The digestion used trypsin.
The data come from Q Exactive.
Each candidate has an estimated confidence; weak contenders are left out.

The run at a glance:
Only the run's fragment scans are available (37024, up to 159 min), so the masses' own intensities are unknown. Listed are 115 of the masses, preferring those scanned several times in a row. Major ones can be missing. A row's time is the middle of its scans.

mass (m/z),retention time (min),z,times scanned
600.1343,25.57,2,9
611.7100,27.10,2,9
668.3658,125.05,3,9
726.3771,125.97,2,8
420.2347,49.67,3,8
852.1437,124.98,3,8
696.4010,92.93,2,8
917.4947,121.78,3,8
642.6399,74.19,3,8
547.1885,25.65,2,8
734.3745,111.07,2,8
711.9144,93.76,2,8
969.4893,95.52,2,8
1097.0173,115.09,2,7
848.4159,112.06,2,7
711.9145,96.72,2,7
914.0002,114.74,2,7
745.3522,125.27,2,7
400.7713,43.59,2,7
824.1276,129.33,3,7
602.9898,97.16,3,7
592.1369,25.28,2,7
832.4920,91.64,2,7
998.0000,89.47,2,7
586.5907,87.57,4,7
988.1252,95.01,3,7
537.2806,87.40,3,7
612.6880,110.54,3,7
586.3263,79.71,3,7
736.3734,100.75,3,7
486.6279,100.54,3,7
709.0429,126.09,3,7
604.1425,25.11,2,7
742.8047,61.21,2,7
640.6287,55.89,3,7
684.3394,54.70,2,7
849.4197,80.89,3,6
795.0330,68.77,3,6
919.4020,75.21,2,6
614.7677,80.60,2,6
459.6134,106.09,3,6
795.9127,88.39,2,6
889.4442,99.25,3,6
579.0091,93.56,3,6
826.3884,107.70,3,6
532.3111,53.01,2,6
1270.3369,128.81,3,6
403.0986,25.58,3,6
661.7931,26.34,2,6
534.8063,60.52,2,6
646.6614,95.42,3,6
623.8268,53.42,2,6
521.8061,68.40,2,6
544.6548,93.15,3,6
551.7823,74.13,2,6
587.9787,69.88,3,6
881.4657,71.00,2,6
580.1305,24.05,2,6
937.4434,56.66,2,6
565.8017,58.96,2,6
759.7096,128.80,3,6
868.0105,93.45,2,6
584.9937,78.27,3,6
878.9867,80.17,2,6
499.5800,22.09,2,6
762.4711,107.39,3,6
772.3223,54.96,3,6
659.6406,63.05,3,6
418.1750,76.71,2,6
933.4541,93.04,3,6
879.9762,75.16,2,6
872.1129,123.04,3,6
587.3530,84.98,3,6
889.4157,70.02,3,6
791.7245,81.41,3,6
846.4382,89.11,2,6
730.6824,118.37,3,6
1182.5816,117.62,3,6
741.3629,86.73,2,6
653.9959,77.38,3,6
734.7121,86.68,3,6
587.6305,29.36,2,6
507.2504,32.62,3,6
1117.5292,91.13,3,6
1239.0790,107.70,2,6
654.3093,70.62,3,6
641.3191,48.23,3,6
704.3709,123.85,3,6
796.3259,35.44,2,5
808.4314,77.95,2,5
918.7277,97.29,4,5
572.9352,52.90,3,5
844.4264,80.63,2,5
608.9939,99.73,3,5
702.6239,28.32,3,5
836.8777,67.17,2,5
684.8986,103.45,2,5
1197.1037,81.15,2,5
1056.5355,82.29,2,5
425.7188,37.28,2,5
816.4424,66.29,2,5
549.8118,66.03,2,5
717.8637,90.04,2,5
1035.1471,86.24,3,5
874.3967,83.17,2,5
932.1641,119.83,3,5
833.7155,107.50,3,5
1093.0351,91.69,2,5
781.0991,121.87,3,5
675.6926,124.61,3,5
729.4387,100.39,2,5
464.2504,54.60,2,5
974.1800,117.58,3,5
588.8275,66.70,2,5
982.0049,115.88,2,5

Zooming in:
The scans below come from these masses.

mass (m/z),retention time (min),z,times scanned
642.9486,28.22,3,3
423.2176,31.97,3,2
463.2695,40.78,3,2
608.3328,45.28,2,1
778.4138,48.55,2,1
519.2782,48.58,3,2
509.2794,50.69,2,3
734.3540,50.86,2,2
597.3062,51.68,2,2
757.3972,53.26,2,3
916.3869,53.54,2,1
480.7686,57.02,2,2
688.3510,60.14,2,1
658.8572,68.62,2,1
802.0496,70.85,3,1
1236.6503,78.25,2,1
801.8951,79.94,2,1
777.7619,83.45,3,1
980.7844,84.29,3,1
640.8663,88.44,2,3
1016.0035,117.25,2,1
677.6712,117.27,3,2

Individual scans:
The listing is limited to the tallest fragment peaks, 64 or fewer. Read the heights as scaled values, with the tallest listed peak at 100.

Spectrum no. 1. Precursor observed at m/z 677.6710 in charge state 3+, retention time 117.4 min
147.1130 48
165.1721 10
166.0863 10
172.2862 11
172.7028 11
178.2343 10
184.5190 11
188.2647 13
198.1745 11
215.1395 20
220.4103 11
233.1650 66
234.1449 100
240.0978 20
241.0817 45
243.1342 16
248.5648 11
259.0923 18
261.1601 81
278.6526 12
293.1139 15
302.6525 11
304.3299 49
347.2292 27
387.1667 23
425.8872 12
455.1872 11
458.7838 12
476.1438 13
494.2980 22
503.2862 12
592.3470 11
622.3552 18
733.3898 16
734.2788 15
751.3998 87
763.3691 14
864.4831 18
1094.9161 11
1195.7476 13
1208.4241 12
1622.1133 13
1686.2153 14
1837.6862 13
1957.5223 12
Interpreted peaks:
147.1130,y1
234.1449,y2
347.2292,y3
494.2980,y4
622.3552,y5
751.3998,y6
864.4831,y7
261.1601,b2
503.2862,b4
733.3898,y6-18
763.3691,b6-17
233.1650,a2
215.1395,IE-28 internal
241.0817,EE-18 internal
243.1342,IE internal
259.0923,EE internal
293.1139,YE internal
Best hit: FLIENYEEEIEQFLSK
Probability correct: 99%

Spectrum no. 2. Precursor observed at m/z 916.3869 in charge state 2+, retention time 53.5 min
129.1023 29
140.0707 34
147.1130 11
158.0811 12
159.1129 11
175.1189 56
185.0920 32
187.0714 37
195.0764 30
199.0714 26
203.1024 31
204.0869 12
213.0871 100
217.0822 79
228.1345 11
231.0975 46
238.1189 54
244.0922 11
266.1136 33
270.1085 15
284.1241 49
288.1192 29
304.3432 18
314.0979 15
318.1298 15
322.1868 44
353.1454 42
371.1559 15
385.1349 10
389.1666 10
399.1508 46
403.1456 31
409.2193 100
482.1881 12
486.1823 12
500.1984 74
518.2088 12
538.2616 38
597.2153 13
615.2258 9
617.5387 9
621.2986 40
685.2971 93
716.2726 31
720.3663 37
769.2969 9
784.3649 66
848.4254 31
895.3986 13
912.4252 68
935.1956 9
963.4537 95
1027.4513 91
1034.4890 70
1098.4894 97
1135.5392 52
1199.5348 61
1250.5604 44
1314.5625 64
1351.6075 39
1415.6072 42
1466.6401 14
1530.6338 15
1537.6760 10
Interpreted peaks:
175.1189,y1
322.1868,y2
409.2193,y3
538.2616,y4
685.2971,y5
784.3649,y6
912.4252,y7
1027.4513,y8
1098.4894,y9
1199.5348,y10
1314.5625,y11
1415.6072,y12
1530.6338,y13
231.0975,b2
518.2088,b5
621.2986,y5-64
720.3663,y6-64
848.4254,y7-64
895.3986,y7-17
963.4537,y8-64
1034.4890,y9-64
1135.5392,y10-64
1250.5604,y11-64
1351.6075,y12-64
1466.6401,y13-64
1537.6760,y14-64
213.0871,b2-18
284.1241,b3-18
399.1508,b4-18
500.1984,b5-18
615.2258,b6-18
716.2726,b7-18
203.1024,a2
187.0714,AD internal
199.0714,DT-18 internal
217.0822,DT internal
228.1345,QV internal
244.0922,DQ internal
270.1085,TAD-18 internal
288.1192,TAD internal
318.1298,TDT internal
389.1666,TADT internal
403.1456,ADTD internal
Best hit: ETADTDTADQVM(+15.99)ESFR
Probability correct: 99%

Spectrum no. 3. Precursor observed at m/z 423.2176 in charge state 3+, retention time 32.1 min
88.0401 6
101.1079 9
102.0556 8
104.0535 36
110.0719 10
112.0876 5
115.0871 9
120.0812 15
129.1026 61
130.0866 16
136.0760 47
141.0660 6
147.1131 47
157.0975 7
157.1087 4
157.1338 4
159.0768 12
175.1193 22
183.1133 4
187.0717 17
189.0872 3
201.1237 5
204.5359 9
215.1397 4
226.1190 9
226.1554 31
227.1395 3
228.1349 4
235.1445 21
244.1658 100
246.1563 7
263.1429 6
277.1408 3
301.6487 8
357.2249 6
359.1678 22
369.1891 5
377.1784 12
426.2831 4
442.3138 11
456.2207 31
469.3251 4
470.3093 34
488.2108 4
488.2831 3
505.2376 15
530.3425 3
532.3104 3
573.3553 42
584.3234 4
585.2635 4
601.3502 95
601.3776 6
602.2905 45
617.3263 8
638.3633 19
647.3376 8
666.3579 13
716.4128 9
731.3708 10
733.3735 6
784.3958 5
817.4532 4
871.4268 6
Interpreted peaks:
175.1193,y1
377.1784,y3
505.2376,y4
602.2905,y5
301.6487,y5^2
359.1678,b3
456.2207,b4
277.1408,b5^2
666.3579,b6
157.1087,y1-18
488.2108,y4-17
585.2635,y5-17
88.0401,a1
638.3633,a6
112.0876,R-17 immonium
Best hit: DSRPPIPQSDR
Probability correct: 99%

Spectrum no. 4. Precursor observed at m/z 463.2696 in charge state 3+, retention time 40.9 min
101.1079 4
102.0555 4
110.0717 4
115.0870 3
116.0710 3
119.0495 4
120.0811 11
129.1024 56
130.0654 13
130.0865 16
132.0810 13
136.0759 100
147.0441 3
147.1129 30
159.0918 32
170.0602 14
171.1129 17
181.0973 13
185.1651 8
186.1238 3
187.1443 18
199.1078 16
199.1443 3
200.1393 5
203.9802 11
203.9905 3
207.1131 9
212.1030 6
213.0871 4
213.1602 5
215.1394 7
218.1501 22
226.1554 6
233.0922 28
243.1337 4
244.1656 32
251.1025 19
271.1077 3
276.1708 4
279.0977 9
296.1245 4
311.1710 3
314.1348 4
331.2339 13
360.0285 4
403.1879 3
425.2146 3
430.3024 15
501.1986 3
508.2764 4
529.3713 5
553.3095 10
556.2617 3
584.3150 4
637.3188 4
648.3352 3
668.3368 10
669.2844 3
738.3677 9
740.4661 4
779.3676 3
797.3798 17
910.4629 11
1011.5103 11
Interpreted peaks:
147.1129,y1
218.1501,y2
331.2339,y3
430.3024,y4
529.3713,y5
740.4661,y7
276.1708,b2
648.3352,b5
129.1024,y1-18
130.0865,y1-17
200.1393,y2-18
101.1079,a1
102.0555,E immonium
120.0811,F immonium
Best hit: KFKDEPNVVIAK
Probability correct: 99%
Apparently also in the isolation window: YDPTIEDSYRK [z=3] - b2 279.0977, y4 553.3095, y5 668.3368, y6 797.3798, y7 910.4629, y8 1011.5103

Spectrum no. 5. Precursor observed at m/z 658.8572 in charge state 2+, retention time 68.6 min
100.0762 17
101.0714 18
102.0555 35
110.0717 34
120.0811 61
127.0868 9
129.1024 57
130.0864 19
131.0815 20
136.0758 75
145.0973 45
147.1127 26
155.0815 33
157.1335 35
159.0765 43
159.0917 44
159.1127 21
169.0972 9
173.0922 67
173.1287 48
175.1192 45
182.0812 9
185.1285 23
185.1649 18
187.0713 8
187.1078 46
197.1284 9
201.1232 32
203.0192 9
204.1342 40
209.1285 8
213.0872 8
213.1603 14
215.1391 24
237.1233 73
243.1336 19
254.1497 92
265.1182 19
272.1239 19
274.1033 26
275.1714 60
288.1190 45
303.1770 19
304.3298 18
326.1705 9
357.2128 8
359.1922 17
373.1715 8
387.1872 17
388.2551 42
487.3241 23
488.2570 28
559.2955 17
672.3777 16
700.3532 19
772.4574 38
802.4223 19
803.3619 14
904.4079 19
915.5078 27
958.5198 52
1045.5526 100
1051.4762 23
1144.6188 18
Interpreted peaks:
147.1127,y1
204.1342,y2
275.1714,y3
388.2551,y4
487.3241,y5
772.4574,y8
958.5198,y10
1045.5526,y11
1144.6188,y12
173.0922,b2
359.1922,b4
129.1024,y1-18
130.0864,y1-17
187.1078,y2-17
155.0815,b2-18
254.1497,b3-18
145.0973,a2
272.1239,GDV internal
274.1033,SGE internal
373.1715,VSGE internal
387.1872,SGEI internal
102.0555,E immonium
Best hit: ATVSGEIGDVIAGK
Probability correct: 99%

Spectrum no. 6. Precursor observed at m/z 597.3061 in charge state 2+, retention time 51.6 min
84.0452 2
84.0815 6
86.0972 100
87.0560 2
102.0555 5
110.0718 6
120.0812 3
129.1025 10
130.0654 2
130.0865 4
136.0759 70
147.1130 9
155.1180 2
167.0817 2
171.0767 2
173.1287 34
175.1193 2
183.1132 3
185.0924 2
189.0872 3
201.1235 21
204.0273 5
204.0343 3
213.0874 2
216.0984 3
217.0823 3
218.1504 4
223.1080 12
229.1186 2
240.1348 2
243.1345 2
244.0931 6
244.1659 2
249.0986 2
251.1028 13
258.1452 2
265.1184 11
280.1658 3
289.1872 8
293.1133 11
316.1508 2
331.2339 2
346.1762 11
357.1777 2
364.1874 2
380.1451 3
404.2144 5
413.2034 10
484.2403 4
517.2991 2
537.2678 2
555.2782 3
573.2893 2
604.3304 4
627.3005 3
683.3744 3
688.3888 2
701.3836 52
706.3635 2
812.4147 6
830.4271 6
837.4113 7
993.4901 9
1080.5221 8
Interpreted peaks:
147.1130,y1
218.1504,y2
289.1872,y3
404.2144,y4
517.2991,y5
604.3304,y6
701.3836,y7
830.4271,y8
993.4901,y9
1080.5221,y10
201.1235,b2
364.1874,b3
129.1025,y1-18
130.0865,y1-17
683.3744,y7-18
812.4147,y8-18
183.1132,b2-18
346.1762,b3-18
173.1287,a2
167.0817,PS-18 internal
185.0924,PS internal
223.1080,SY-28 internal
229.1186,LD internal
251.1028,SY internal
265.1184,YE-28 internal
293.1133,YE internal
316.1508,SLD internal
380.1451,SYE internal
413.2034,PSLD internal
484.2403,PSLDA internal
555.2782,PSLDAA internal
84.0452,E-18 immonium
84.0815,K-17 immonium
86.0972,L/I immonium
102.0555,E immonium
136.0759,Y immonium
Best hit: ISYEPSLDAAK
Probability correct: 99%

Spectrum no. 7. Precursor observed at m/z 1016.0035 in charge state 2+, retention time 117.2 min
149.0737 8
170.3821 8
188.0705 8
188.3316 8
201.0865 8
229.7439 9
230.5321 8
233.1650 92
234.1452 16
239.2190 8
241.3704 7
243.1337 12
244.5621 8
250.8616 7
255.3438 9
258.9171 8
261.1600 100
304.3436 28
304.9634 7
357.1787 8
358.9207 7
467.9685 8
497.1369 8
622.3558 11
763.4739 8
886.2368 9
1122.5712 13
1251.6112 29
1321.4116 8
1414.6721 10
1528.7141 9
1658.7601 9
The same neutral mass as scan 1, in a different charge state and at about the same time. Shared peaks include scan 1's b2, y2 and y5.
Interpreted peaks:
234.1452,y2
622.3558,y5
1122.5712,y9
1251.6112,y10
1414.6721,y11
1528.7141,y12
261.1600,b2
233.1650,a2
243.1337,IE internal
357.1787,IEN internal
Best hit: FLIENYEEEIEQFLSK
Probability correct: 90%

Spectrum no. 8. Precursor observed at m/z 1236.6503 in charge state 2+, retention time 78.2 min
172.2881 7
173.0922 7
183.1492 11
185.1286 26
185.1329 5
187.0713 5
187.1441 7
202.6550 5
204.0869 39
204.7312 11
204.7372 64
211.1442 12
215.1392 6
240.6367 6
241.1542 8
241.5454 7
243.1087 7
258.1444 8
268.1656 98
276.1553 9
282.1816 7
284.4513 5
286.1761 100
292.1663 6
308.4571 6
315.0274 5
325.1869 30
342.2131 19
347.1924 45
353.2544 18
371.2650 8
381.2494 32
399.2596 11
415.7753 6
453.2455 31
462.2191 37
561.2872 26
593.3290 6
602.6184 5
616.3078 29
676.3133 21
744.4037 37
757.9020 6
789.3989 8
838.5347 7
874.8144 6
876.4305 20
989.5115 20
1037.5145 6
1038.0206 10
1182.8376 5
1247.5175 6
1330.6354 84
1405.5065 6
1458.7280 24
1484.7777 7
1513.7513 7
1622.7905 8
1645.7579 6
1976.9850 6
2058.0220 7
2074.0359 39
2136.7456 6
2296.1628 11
Interpreted peaks:
276.1553,y2
347.1924,y3
462.2191,y4
561.2872,y5
676.3133,y6
789.3989,y7
876.4305,y8
989.5115,y9
1330.6354,y12
1458.7280,y13
1976.9850,y17
2074.0359,y18
1037.5145,y18^2
185.1286,b2
286.1761,b3
399.2596,b4
258.1444,y2-18
268.1656,b3-18
381.2494,b4-18
371.2650,a4
173.0922,AT internal
183.1492,IP-28 internal
187.0713,DA internal
187.1441,TI-28 internal
211.1442,IP internal
215.1392,TI internal
243.1087,NQ internal
292.1663,YK internal
325.1869,PLN internal
453.2455,PLNQ internal
616.3078,PLNQY internal
744.4037,PLNQYK internal
1038.0206,y18^2 13C
Best hit: IATIPLNQYKPEDISLDVDAEK
Probability correct: 99%

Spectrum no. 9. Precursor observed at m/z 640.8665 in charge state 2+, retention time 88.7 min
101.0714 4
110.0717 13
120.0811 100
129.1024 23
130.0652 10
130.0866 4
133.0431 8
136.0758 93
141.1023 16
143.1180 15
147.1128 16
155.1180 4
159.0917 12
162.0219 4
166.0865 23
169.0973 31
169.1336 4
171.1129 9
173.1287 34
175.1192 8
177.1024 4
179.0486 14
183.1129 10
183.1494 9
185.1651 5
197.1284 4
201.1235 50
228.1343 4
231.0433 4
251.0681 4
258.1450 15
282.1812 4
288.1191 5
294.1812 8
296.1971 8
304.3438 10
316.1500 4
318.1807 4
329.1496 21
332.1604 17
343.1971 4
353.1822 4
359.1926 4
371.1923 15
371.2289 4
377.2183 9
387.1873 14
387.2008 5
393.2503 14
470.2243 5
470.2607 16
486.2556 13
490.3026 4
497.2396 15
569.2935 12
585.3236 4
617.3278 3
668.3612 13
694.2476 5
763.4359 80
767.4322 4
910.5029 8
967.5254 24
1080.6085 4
Interpreted peaks:
147.1128,y1
294.1812,y2
393.2503,y3
763.4359,y7
910.5029,y8
967.5254,y9
1080.6085,y10
201.1235,b2
371.2289,b4
129.1024,y1-18
130.0866,y1-17
183.1129,b2-18
296.1971,b3-18
173.1287,a2
258.1450,SLG internal
318.1807,LGF internal
332.1604,FPS internal
371.1923,PSSV internal
470.2607,PSSVV internal
617.3278,PSSVVF internal
120.0811,F immonium
Best hit: LSLGFPSSVVFK
Probability correct: 99%

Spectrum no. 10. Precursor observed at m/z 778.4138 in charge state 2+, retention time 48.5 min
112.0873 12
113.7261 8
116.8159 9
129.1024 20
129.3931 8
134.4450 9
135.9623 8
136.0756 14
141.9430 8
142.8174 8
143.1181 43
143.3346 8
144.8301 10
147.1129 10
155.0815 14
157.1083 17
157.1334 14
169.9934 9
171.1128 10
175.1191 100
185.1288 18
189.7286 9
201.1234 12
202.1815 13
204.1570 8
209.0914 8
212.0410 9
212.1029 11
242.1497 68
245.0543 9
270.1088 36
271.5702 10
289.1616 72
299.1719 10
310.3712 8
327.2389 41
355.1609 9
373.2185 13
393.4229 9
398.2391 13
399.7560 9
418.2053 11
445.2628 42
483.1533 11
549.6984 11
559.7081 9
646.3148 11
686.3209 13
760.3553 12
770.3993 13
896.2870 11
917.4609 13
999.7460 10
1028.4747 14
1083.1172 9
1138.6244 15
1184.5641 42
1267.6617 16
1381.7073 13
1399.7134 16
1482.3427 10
Interpreted peaks:
175.1191,y1
289.1616,y2
418.2053,y3
646.3148,y5
760.3553,y6
1399.7134,y13
1138.6244,b11
1267.6617,b12
1381.7073,b13
157.1083,y1-18
1028.4747,y9-17
242.1497,LAG internal
299.1719,AGIG internal
112.0873,R-17 immonium
Best hit: RLAGIGVENVEENR
Probability correct: 90%

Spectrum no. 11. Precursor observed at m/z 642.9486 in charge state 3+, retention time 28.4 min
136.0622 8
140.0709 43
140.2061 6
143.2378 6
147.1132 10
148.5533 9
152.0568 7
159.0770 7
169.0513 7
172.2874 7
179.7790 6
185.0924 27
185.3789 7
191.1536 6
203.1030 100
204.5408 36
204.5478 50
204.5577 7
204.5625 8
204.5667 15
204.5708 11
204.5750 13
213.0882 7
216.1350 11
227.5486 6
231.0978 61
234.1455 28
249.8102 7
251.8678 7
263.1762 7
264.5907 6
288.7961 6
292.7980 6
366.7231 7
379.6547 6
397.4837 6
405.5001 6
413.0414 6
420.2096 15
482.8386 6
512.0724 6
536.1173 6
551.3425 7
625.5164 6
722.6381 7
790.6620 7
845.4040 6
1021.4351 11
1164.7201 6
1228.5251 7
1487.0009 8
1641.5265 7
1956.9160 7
Interpreted peaks: nothing assigned
Best hit: none found

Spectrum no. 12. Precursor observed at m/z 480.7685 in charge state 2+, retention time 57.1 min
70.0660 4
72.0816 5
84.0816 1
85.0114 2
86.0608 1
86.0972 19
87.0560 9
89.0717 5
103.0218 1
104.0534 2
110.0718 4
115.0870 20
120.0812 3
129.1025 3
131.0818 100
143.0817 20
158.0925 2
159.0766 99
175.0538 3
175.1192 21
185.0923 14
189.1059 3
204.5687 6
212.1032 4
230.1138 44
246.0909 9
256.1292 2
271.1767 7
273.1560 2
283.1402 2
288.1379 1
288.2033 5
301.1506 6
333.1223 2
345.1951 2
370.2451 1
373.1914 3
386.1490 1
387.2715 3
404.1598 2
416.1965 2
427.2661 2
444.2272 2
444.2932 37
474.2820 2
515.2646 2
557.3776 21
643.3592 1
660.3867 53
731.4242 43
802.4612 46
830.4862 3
Interpreted peaks:
175.1192,y1
288.2033,y2
387.2715,y3
444.2932,y4
557.3776,y5
660.3867,y6
731.4242,y7
802.4612,y8
159.0766,b2
230.1138,b3
301.1506,b4
404.1598,b5
158.0925,y1-17
271.1767,y2-17
370.2451,y3-17
427.2661,y4-17
643.3592,y6-17
212.1032,b3-18
283.1402,b4-18
386.1490,b5-18
131.0818,a2
273.1560,a4
115.0870,AA-28 internal
143.0817,AA internal
175.0538,AC internal
246.0909,AAC internal
288.1379,ACL internal
373.1914,CLGV internal
72.0816,V immonium
86.0972,L/I immonium
Best hit: SAAACLGVIR
Probability correct: 99%

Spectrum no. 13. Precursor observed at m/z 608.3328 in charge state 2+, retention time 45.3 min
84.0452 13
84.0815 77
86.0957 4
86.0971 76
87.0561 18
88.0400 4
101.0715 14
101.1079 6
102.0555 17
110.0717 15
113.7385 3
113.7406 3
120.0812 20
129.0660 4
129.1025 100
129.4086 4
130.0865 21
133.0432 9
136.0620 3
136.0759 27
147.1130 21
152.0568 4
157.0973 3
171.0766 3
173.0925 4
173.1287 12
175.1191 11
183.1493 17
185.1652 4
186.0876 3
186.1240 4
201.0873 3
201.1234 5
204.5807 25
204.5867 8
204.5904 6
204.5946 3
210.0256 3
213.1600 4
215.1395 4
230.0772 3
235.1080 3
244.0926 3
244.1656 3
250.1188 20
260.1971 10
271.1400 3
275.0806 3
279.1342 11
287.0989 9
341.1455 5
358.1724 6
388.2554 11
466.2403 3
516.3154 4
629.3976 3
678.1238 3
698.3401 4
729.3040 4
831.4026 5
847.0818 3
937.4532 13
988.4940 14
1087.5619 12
Interpreted peaks:
147.1130,y1
260.1971,y2
388.2554,y4
516.3154,y5
629.3976,y6
988.4940,y9
1087.5619,y10
129.1025,y1-18
130.0865,y1-17
101.1079,a1
84.0452,E-18 immonium
84.0815,K-17 immonium
86.0957,L/I immonium
88.0400,D immonium
101.0715,Q immonium
102.0555,E immonium
Best hit: KVEDDIQGALK
Probability correct: 90%

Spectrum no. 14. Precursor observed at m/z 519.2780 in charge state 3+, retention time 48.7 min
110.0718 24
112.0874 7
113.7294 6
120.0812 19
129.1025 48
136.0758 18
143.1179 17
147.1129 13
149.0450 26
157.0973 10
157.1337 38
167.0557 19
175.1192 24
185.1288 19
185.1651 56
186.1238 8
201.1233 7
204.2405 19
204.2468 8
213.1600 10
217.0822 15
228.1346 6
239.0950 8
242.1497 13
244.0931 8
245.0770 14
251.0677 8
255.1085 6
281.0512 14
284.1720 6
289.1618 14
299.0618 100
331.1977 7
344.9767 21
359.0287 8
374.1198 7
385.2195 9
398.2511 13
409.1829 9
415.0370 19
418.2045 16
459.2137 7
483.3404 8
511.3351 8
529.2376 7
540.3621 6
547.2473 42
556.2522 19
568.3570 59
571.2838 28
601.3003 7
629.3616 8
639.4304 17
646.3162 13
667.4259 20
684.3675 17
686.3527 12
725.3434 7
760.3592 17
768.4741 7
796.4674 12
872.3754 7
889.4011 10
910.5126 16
The same neutral mass as scan 10, in a different charge state and at about the same time. Shared peaks include scan 10's y1, y2, y3, y5 and y6.
Interpreted peaks:
175.1192,y1
289.1618,y2
418.2045,y3
547.2473,y4
646.3162,y5
760.3592,y6
889.4011,y7
398.2511,b4
511.3351,b5
568.3570,b6
667.4259,b7
796.4674,b8
910.5126,b9
529.2376,y4-18
872.3754,y7-17
571.2838,y10-17^2
483.3404,a5
540.3621,a6
639.4304,a7
768.4741,a8
228.1346,GIG internal
242.1497,LAG internal
112.0874,R-17 immonium
Best hit: RLAGIGVENVEENR
Probability correct: 99%

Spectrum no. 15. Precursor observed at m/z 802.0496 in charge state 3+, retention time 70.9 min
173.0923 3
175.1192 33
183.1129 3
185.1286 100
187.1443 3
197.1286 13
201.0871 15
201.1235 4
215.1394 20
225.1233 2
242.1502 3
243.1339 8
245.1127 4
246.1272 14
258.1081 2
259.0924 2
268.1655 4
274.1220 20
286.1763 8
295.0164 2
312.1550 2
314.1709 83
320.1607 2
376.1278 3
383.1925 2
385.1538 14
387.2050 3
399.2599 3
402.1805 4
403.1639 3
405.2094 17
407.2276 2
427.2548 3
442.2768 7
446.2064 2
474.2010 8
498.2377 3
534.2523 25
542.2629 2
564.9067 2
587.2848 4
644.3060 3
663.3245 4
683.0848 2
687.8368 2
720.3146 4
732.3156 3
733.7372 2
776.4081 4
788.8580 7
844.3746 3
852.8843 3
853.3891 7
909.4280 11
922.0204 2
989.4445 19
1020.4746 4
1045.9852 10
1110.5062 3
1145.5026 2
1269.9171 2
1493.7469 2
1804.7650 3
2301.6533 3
Interpreted peaks:
175.1192,y1
405.2094,y3
534.2523,y4
720.3146,y6
732.3156,y12^2
788.8580,y13^2
852.8843,y14^2
909.4280,y15^2
989.4445,y16^2
1045.9852,y17^2
1110.5062,y18^2
185.1286,b2
314.1709,b3
427.2548,b4
587.2848,b5
844.3746,y14-17^2
286.1763,a3
399.2599,a4
173.0923,AE-28 internal
201.0871,AE internal
215.1394,EI-28 internal
225.1233,EI-18 internal
242.1502,LQ internal
243.1339,EI internal
246.1272,IC(+57.02)-28 internal
259.0924,EE internal
274.1220,IC(+57.02) internal
385.1538,EIC(+57.02)-18 internal
387.2050,IC(+57.02)L internal
402.1805,C(+57.02)LQ internal
403.1639,EIC(+57.02) internal
474.2010,AEIC(+57.02) internal
Best hit: LAEIC(+57.02)LQLEEEEARADETER
Probability correct: 99%

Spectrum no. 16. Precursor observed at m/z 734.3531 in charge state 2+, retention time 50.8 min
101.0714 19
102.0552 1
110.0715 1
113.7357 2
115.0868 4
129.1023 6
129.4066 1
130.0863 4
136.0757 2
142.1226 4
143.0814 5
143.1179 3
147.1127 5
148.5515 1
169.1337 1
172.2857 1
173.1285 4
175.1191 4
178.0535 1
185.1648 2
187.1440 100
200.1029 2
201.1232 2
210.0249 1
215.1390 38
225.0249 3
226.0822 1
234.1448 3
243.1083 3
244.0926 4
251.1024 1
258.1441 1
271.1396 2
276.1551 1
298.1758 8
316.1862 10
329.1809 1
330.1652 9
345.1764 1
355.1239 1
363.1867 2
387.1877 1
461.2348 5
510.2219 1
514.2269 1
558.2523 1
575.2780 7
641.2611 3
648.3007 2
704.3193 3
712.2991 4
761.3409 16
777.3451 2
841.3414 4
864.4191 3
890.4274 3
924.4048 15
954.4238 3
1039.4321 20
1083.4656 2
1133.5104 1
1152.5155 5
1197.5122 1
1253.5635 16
Interpreted peaks:
147.1127,y1
276.1551,y2
461.2348,y4
575.2780,y5
704.3193,y6
761.3409,y7
924.4048,y8
1039.4321,y9
1152.5155,y10
1253.5635,y11
215.1390,b2
316.1862,b3
129.1023,y1-18
130.0863,y1-17
258.1441,y2-18
387.1877,y3-17
558.2523,y5-17
298.1758,b3-18
187.1440,a2
226.0822,EN-18 internal
244.0926,EN internal
330.1652,TLD internal
101.0714,Q immonium
102.0552,E immonium
136.0757,Y immonium
Best hit: TITLDYGENGQEK
Probability correct: 99%

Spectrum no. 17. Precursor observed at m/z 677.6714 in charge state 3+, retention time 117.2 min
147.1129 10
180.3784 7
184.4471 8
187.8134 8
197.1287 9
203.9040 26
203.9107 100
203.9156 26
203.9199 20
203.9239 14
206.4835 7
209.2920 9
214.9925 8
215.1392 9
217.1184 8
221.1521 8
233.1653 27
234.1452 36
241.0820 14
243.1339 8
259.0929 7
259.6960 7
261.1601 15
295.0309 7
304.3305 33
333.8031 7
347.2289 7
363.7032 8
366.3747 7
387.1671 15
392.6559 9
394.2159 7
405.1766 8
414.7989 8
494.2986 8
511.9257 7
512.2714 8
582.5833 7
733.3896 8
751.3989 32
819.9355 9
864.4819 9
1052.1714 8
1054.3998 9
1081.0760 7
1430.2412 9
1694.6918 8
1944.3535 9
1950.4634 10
The same precursor as scan 1 and at about the same time. Recurring here: that scan's b2, y1, y2, y3, y4, y6 and y7.
Interpreted peaks:
147.1129,y1
234.1452,y2
347.2289,y3
494.2986,y4
751.3989,y6
864.4819,y7
261.1601,b2
217.1184,y2-17
733.3896,y6-18
233.1653,a2
387.1671,EQF-18 internal
405.1766,EQF internal
Best hit: FLIENYEEEIEQFLSK
Probability correct: 90%

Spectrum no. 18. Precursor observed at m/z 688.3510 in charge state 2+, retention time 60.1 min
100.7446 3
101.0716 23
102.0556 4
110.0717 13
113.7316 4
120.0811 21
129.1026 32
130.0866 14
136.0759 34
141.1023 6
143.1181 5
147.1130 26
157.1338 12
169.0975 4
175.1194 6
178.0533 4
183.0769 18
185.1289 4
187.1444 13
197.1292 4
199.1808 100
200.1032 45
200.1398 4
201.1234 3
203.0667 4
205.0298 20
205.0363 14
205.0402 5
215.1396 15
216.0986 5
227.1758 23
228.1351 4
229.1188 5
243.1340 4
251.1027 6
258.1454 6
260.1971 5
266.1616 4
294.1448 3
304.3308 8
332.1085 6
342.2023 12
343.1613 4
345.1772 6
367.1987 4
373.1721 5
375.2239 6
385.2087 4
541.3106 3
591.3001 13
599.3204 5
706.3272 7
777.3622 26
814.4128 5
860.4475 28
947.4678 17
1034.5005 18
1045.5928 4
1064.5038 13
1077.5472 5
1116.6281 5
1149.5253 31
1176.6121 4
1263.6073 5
Interpreted peaks:
147.1130,y1
260.1971,y2
375.2239,y3
591.3001,y5
706.3272,y6
777.3622,y7
947.4678,y9
1034.5005,y10
1149.5253,y11
227.1758,b2
342.2023,b3
129.1026,y1-18
130.0866,y1-17
199.1808,a2
258.1454,SGL internal
332.1085,DTD internal
373.1721,LDSG internal
Best hit: LLDSGLADTDDIK
Probability correct: 99%
Apparently also in the isolation window: LAQSYSQYFAAK [z=2] - b2 185.1289, y5 599.3204, y7 814.4128, y9 1064.5038, y11 1263.6073

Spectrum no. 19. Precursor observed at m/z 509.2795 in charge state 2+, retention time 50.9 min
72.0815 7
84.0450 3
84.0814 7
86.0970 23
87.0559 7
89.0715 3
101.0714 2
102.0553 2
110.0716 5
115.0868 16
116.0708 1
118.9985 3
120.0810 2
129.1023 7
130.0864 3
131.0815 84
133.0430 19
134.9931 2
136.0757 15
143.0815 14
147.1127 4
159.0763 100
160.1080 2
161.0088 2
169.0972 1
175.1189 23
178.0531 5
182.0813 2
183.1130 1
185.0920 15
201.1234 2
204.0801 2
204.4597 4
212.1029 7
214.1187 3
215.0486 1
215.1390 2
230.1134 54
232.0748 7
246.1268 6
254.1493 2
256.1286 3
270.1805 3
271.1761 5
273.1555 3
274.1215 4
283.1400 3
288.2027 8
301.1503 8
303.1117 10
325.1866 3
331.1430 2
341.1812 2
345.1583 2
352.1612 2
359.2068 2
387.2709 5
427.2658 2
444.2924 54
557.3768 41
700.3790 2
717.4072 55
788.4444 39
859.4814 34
Compared with scan 12, this peptide measures about 57.02 Da heavier. The peaks in common include scan 12's b2, b3, b4, y1, y2, y3, y4 and y5. Shifted by that mass: scan 12's y6 to 717.4072, y7 to 788.4444, y8 to 859.4814.
Interpreted peaks:
175.1189,y1
288.2027,y2
387.2709,y3
444.2924,y4
557.3768,y5
717.4072,y6
359.2068,y6^2
788.4444,y7
859.4814,y8
159.0763,b2
230.1134,b3
301.1503,b4
271.1761,y2-17
427.2658,y4-17
700.3790,y6-17
212.1029,b3-18
283.1400,b4-18
131.0815,a2
273.1555,a4
115.0868,AA-28 internal
143.0815,AA internal
204.0801,AC(+57.02)-28 internal
214.1187,AAA internal
232.0748,AC(+57.02) internal
246.1268,C(+57.02)L-28 internal
270.1805,LGV internal
274.1215,C(+57.02)L internal
303.1117,AAC(+57.02) internal
331.1430,C(+57.02)LG internal
345.1583,AC(+57.02)L internal
72.0815,V immonium
86.0970,L/I immonium
133.0430,C(cam) immonium
Best hit: SAAAC(+57.02)LGVIR
Probability correct: 99%

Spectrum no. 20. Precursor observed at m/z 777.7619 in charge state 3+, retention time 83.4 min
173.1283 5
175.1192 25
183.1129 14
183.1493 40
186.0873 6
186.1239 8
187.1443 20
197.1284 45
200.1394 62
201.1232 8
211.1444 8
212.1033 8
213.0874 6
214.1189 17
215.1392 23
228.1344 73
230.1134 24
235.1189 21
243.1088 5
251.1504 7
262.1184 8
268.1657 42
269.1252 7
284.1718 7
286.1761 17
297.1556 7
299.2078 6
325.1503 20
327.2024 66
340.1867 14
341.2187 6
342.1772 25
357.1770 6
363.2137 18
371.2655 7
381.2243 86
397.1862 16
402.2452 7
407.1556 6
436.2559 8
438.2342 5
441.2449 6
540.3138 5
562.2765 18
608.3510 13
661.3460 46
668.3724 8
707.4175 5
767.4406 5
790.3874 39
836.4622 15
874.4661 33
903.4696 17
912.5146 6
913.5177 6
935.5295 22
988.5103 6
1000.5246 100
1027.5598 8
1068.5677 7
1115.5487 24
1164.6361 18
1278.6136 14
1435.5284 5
Interpreted peaks:
284.1718,y2
381.2243,y3
608.3510,y5
707.4175,y6
836.4622,y7
935.5295,y8
1164.6361,y10
215.1392,b2
286.1761,b3
1068.5677,b10
363.2137,y3-18
197.1284,b2-18
268.1657,b3-18
187.1443,a2
327.2024,VNI internal
357.1770,NEL internal
Best hit: ITAIQNELANVTQVEVNIPHK
Probability correct: 99%

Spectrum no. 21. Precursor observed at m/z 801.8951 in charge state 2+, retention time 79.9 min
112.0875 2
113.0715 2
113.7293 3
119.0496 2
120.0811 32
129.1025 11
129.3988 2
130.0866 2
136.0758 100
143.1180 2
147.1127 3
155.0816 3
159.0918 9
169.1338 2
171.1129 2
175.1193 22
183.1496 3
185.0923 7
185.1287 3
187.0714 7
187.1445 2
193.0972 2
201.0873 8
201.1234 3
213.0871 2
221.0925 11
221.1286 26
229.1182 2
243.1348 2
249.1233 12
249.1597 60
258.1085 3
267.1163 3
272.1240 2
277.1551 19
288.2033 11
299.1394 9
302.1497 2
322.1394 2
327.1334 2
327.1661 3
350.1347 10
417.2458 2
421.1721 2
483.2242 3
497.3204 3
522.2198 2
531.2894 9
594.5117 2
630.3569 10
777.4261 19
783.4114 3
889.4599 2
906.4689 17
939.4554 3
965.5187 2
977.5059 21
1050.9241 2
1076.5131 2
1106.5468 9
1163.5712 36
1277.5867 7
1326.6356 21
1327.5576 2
Interpreted peaks:
175.1193,y1
288.2033,y2
417.2458,y3
531.2894,y4
630.3569,y5
777.4261,y6
906.4689,y7
977.5059,y8
1106.5468,y9
1163.5712,y10
1326.6356,y11
277.1551,b2
249.1597,a2
187.0714,GE internal
193.0972,YG-28 internal
201.0873,EA internal
221.0925,YG internal
243.1348,EL internal
258.1085,GEA internal
299.1394,YY-28 internal
327.1334,YY internal
350.1347,YGE internal
421.1721,YGEA internal
112.0875,R-17 immonium
120.0811,F immonium
136.0758,Y immonium
Best hit: LYYGEAEFVNELR
Probability correct: 99%

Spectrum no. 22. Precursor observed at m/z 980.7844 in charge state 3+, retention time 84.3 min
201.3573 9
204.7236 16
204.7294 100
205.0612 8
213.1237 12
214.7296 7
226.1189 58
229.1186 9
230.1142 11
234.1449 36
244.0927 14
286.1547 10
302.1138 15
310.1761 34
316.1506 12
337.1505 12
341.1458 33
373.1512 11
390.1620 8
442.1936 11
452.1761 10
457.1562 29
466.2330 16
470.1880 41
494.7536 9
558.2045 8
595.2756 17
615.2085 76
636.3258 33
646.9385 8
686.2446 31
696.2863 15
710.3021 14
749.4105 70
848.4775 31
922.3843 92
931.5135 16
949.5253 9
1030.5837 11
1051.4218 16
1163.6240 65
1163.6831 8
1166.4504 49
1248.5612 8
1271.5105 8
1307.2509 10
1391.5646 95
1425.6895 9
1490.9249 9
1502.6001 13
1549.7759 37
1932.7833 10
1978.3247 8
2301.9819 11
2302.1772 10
Interpreted peaks:
234.1449,y2
466.2330,y4
595.2756,y5
710.3021,y6
922.3843,y8
1051.4218,y9
1166.4504,y10
1391.5646,y12
696.2863,y12^2
286.1547,b2
636.3258,b5
749.4105,b6
848.4775,b7
949.5253,b8
1163.6240,b10
1549.7759,b13
1502.6001,y13-18
931.5135,b8-18
1030.5837,b9-18
226.1189,PQ internal
244.0927,QD internal
302.1138,DW internal
316.1506,TVD internal
341.1458,PQD internal
373.1512,DWA internal
457.1562,DEPD internal
470.1880,EPQD internal
558.2045,PDDET internal
Best hit: VWNVHIVTVDWAEPQDEPDDETMSK
Probability correct: 99%

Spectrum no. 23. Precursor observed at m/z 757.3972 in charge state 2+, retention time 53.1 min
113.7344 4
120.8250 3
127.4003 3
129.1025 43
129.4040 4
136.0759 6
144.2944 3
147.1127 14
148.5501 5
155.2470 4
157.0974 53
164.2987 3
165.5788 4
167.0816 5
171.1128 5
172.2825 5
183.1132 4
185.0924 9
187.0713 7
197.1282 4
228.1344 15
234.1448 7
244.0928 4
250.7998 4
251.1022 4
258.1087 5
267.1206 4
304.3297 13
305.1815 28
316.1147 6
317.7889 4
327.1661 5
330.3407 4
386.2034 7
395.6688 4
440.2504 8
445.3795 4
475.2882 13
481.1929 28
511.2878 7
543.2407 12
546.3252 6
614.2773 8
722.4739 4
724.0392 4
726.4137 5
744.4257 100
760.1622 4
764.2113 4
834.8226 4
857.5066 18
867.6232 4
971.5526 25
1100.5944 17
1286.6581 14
Interpreted peaks:
147.1127,y1
234.1448,y2
305.1815,y3
475.2882,y5
546.3252,y6
744.4257,y8
857.5066,y9
971.5526,y10
1100.5944,y11
1286.6581,y13
157.0974,b2
228.1344,b3
543.2407,b6
726.4137,y8-18
129.1025,a2
171.1128,VA internal
187.0713,GE internal
244.0928,EN internal
258.1087,AGE internal
316.1147,GEE internal
327.1661,PTAG internal
440.2504,PTAGI internal
511.2878,PTAGIA internal
Best hit: GVAGEENLPTAGIASK
Probability correct: 99%

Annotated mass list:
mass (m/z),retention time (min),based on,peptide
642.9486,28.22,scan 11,no label
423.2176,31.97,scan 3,DSRPPIPQSDR
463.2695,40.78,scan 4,KFKDEPNVVIAK
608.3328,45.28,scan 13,KVEDDIQGALK
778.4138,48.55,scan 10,RLAGIGVENVEENR
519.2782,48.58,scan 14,RLAGIGVENVEENR
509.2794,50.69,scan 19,SAAAC(+57.02)LGVIR
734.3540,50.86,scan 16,TITLDYGENGQEK
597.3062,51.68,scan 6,ISYEPSLDAAK
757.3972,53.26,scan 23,GVAGEENLPTAGIASK
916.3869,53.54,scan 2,ETADTDTADQVM(+15.99)ESFR
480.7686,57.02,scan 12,SAAACLGVIR
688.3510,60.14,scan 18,LLDSGLADTDDIK
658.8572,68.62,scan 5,ATVSGEIGDVIAGK
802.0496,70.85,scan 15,LAEIC(+57.02)LQLEEEEARADETER
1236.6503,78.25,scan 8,IATIPLNQYKPEDISLDVDAEK
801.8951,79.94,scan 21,LYYGEAEFVNELR
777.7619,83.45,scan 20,ITAIQNELANVTQVEVNIPHK
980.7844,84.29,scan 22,VWNVHIVTVDWAEPQDEPDDETMSK
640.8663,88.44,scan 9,LSLGFPSSVVFK
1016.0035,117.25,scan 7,FLIENYEEEIEQFLSK
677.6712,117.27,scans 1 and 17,FLIENYEEEIEQFLSK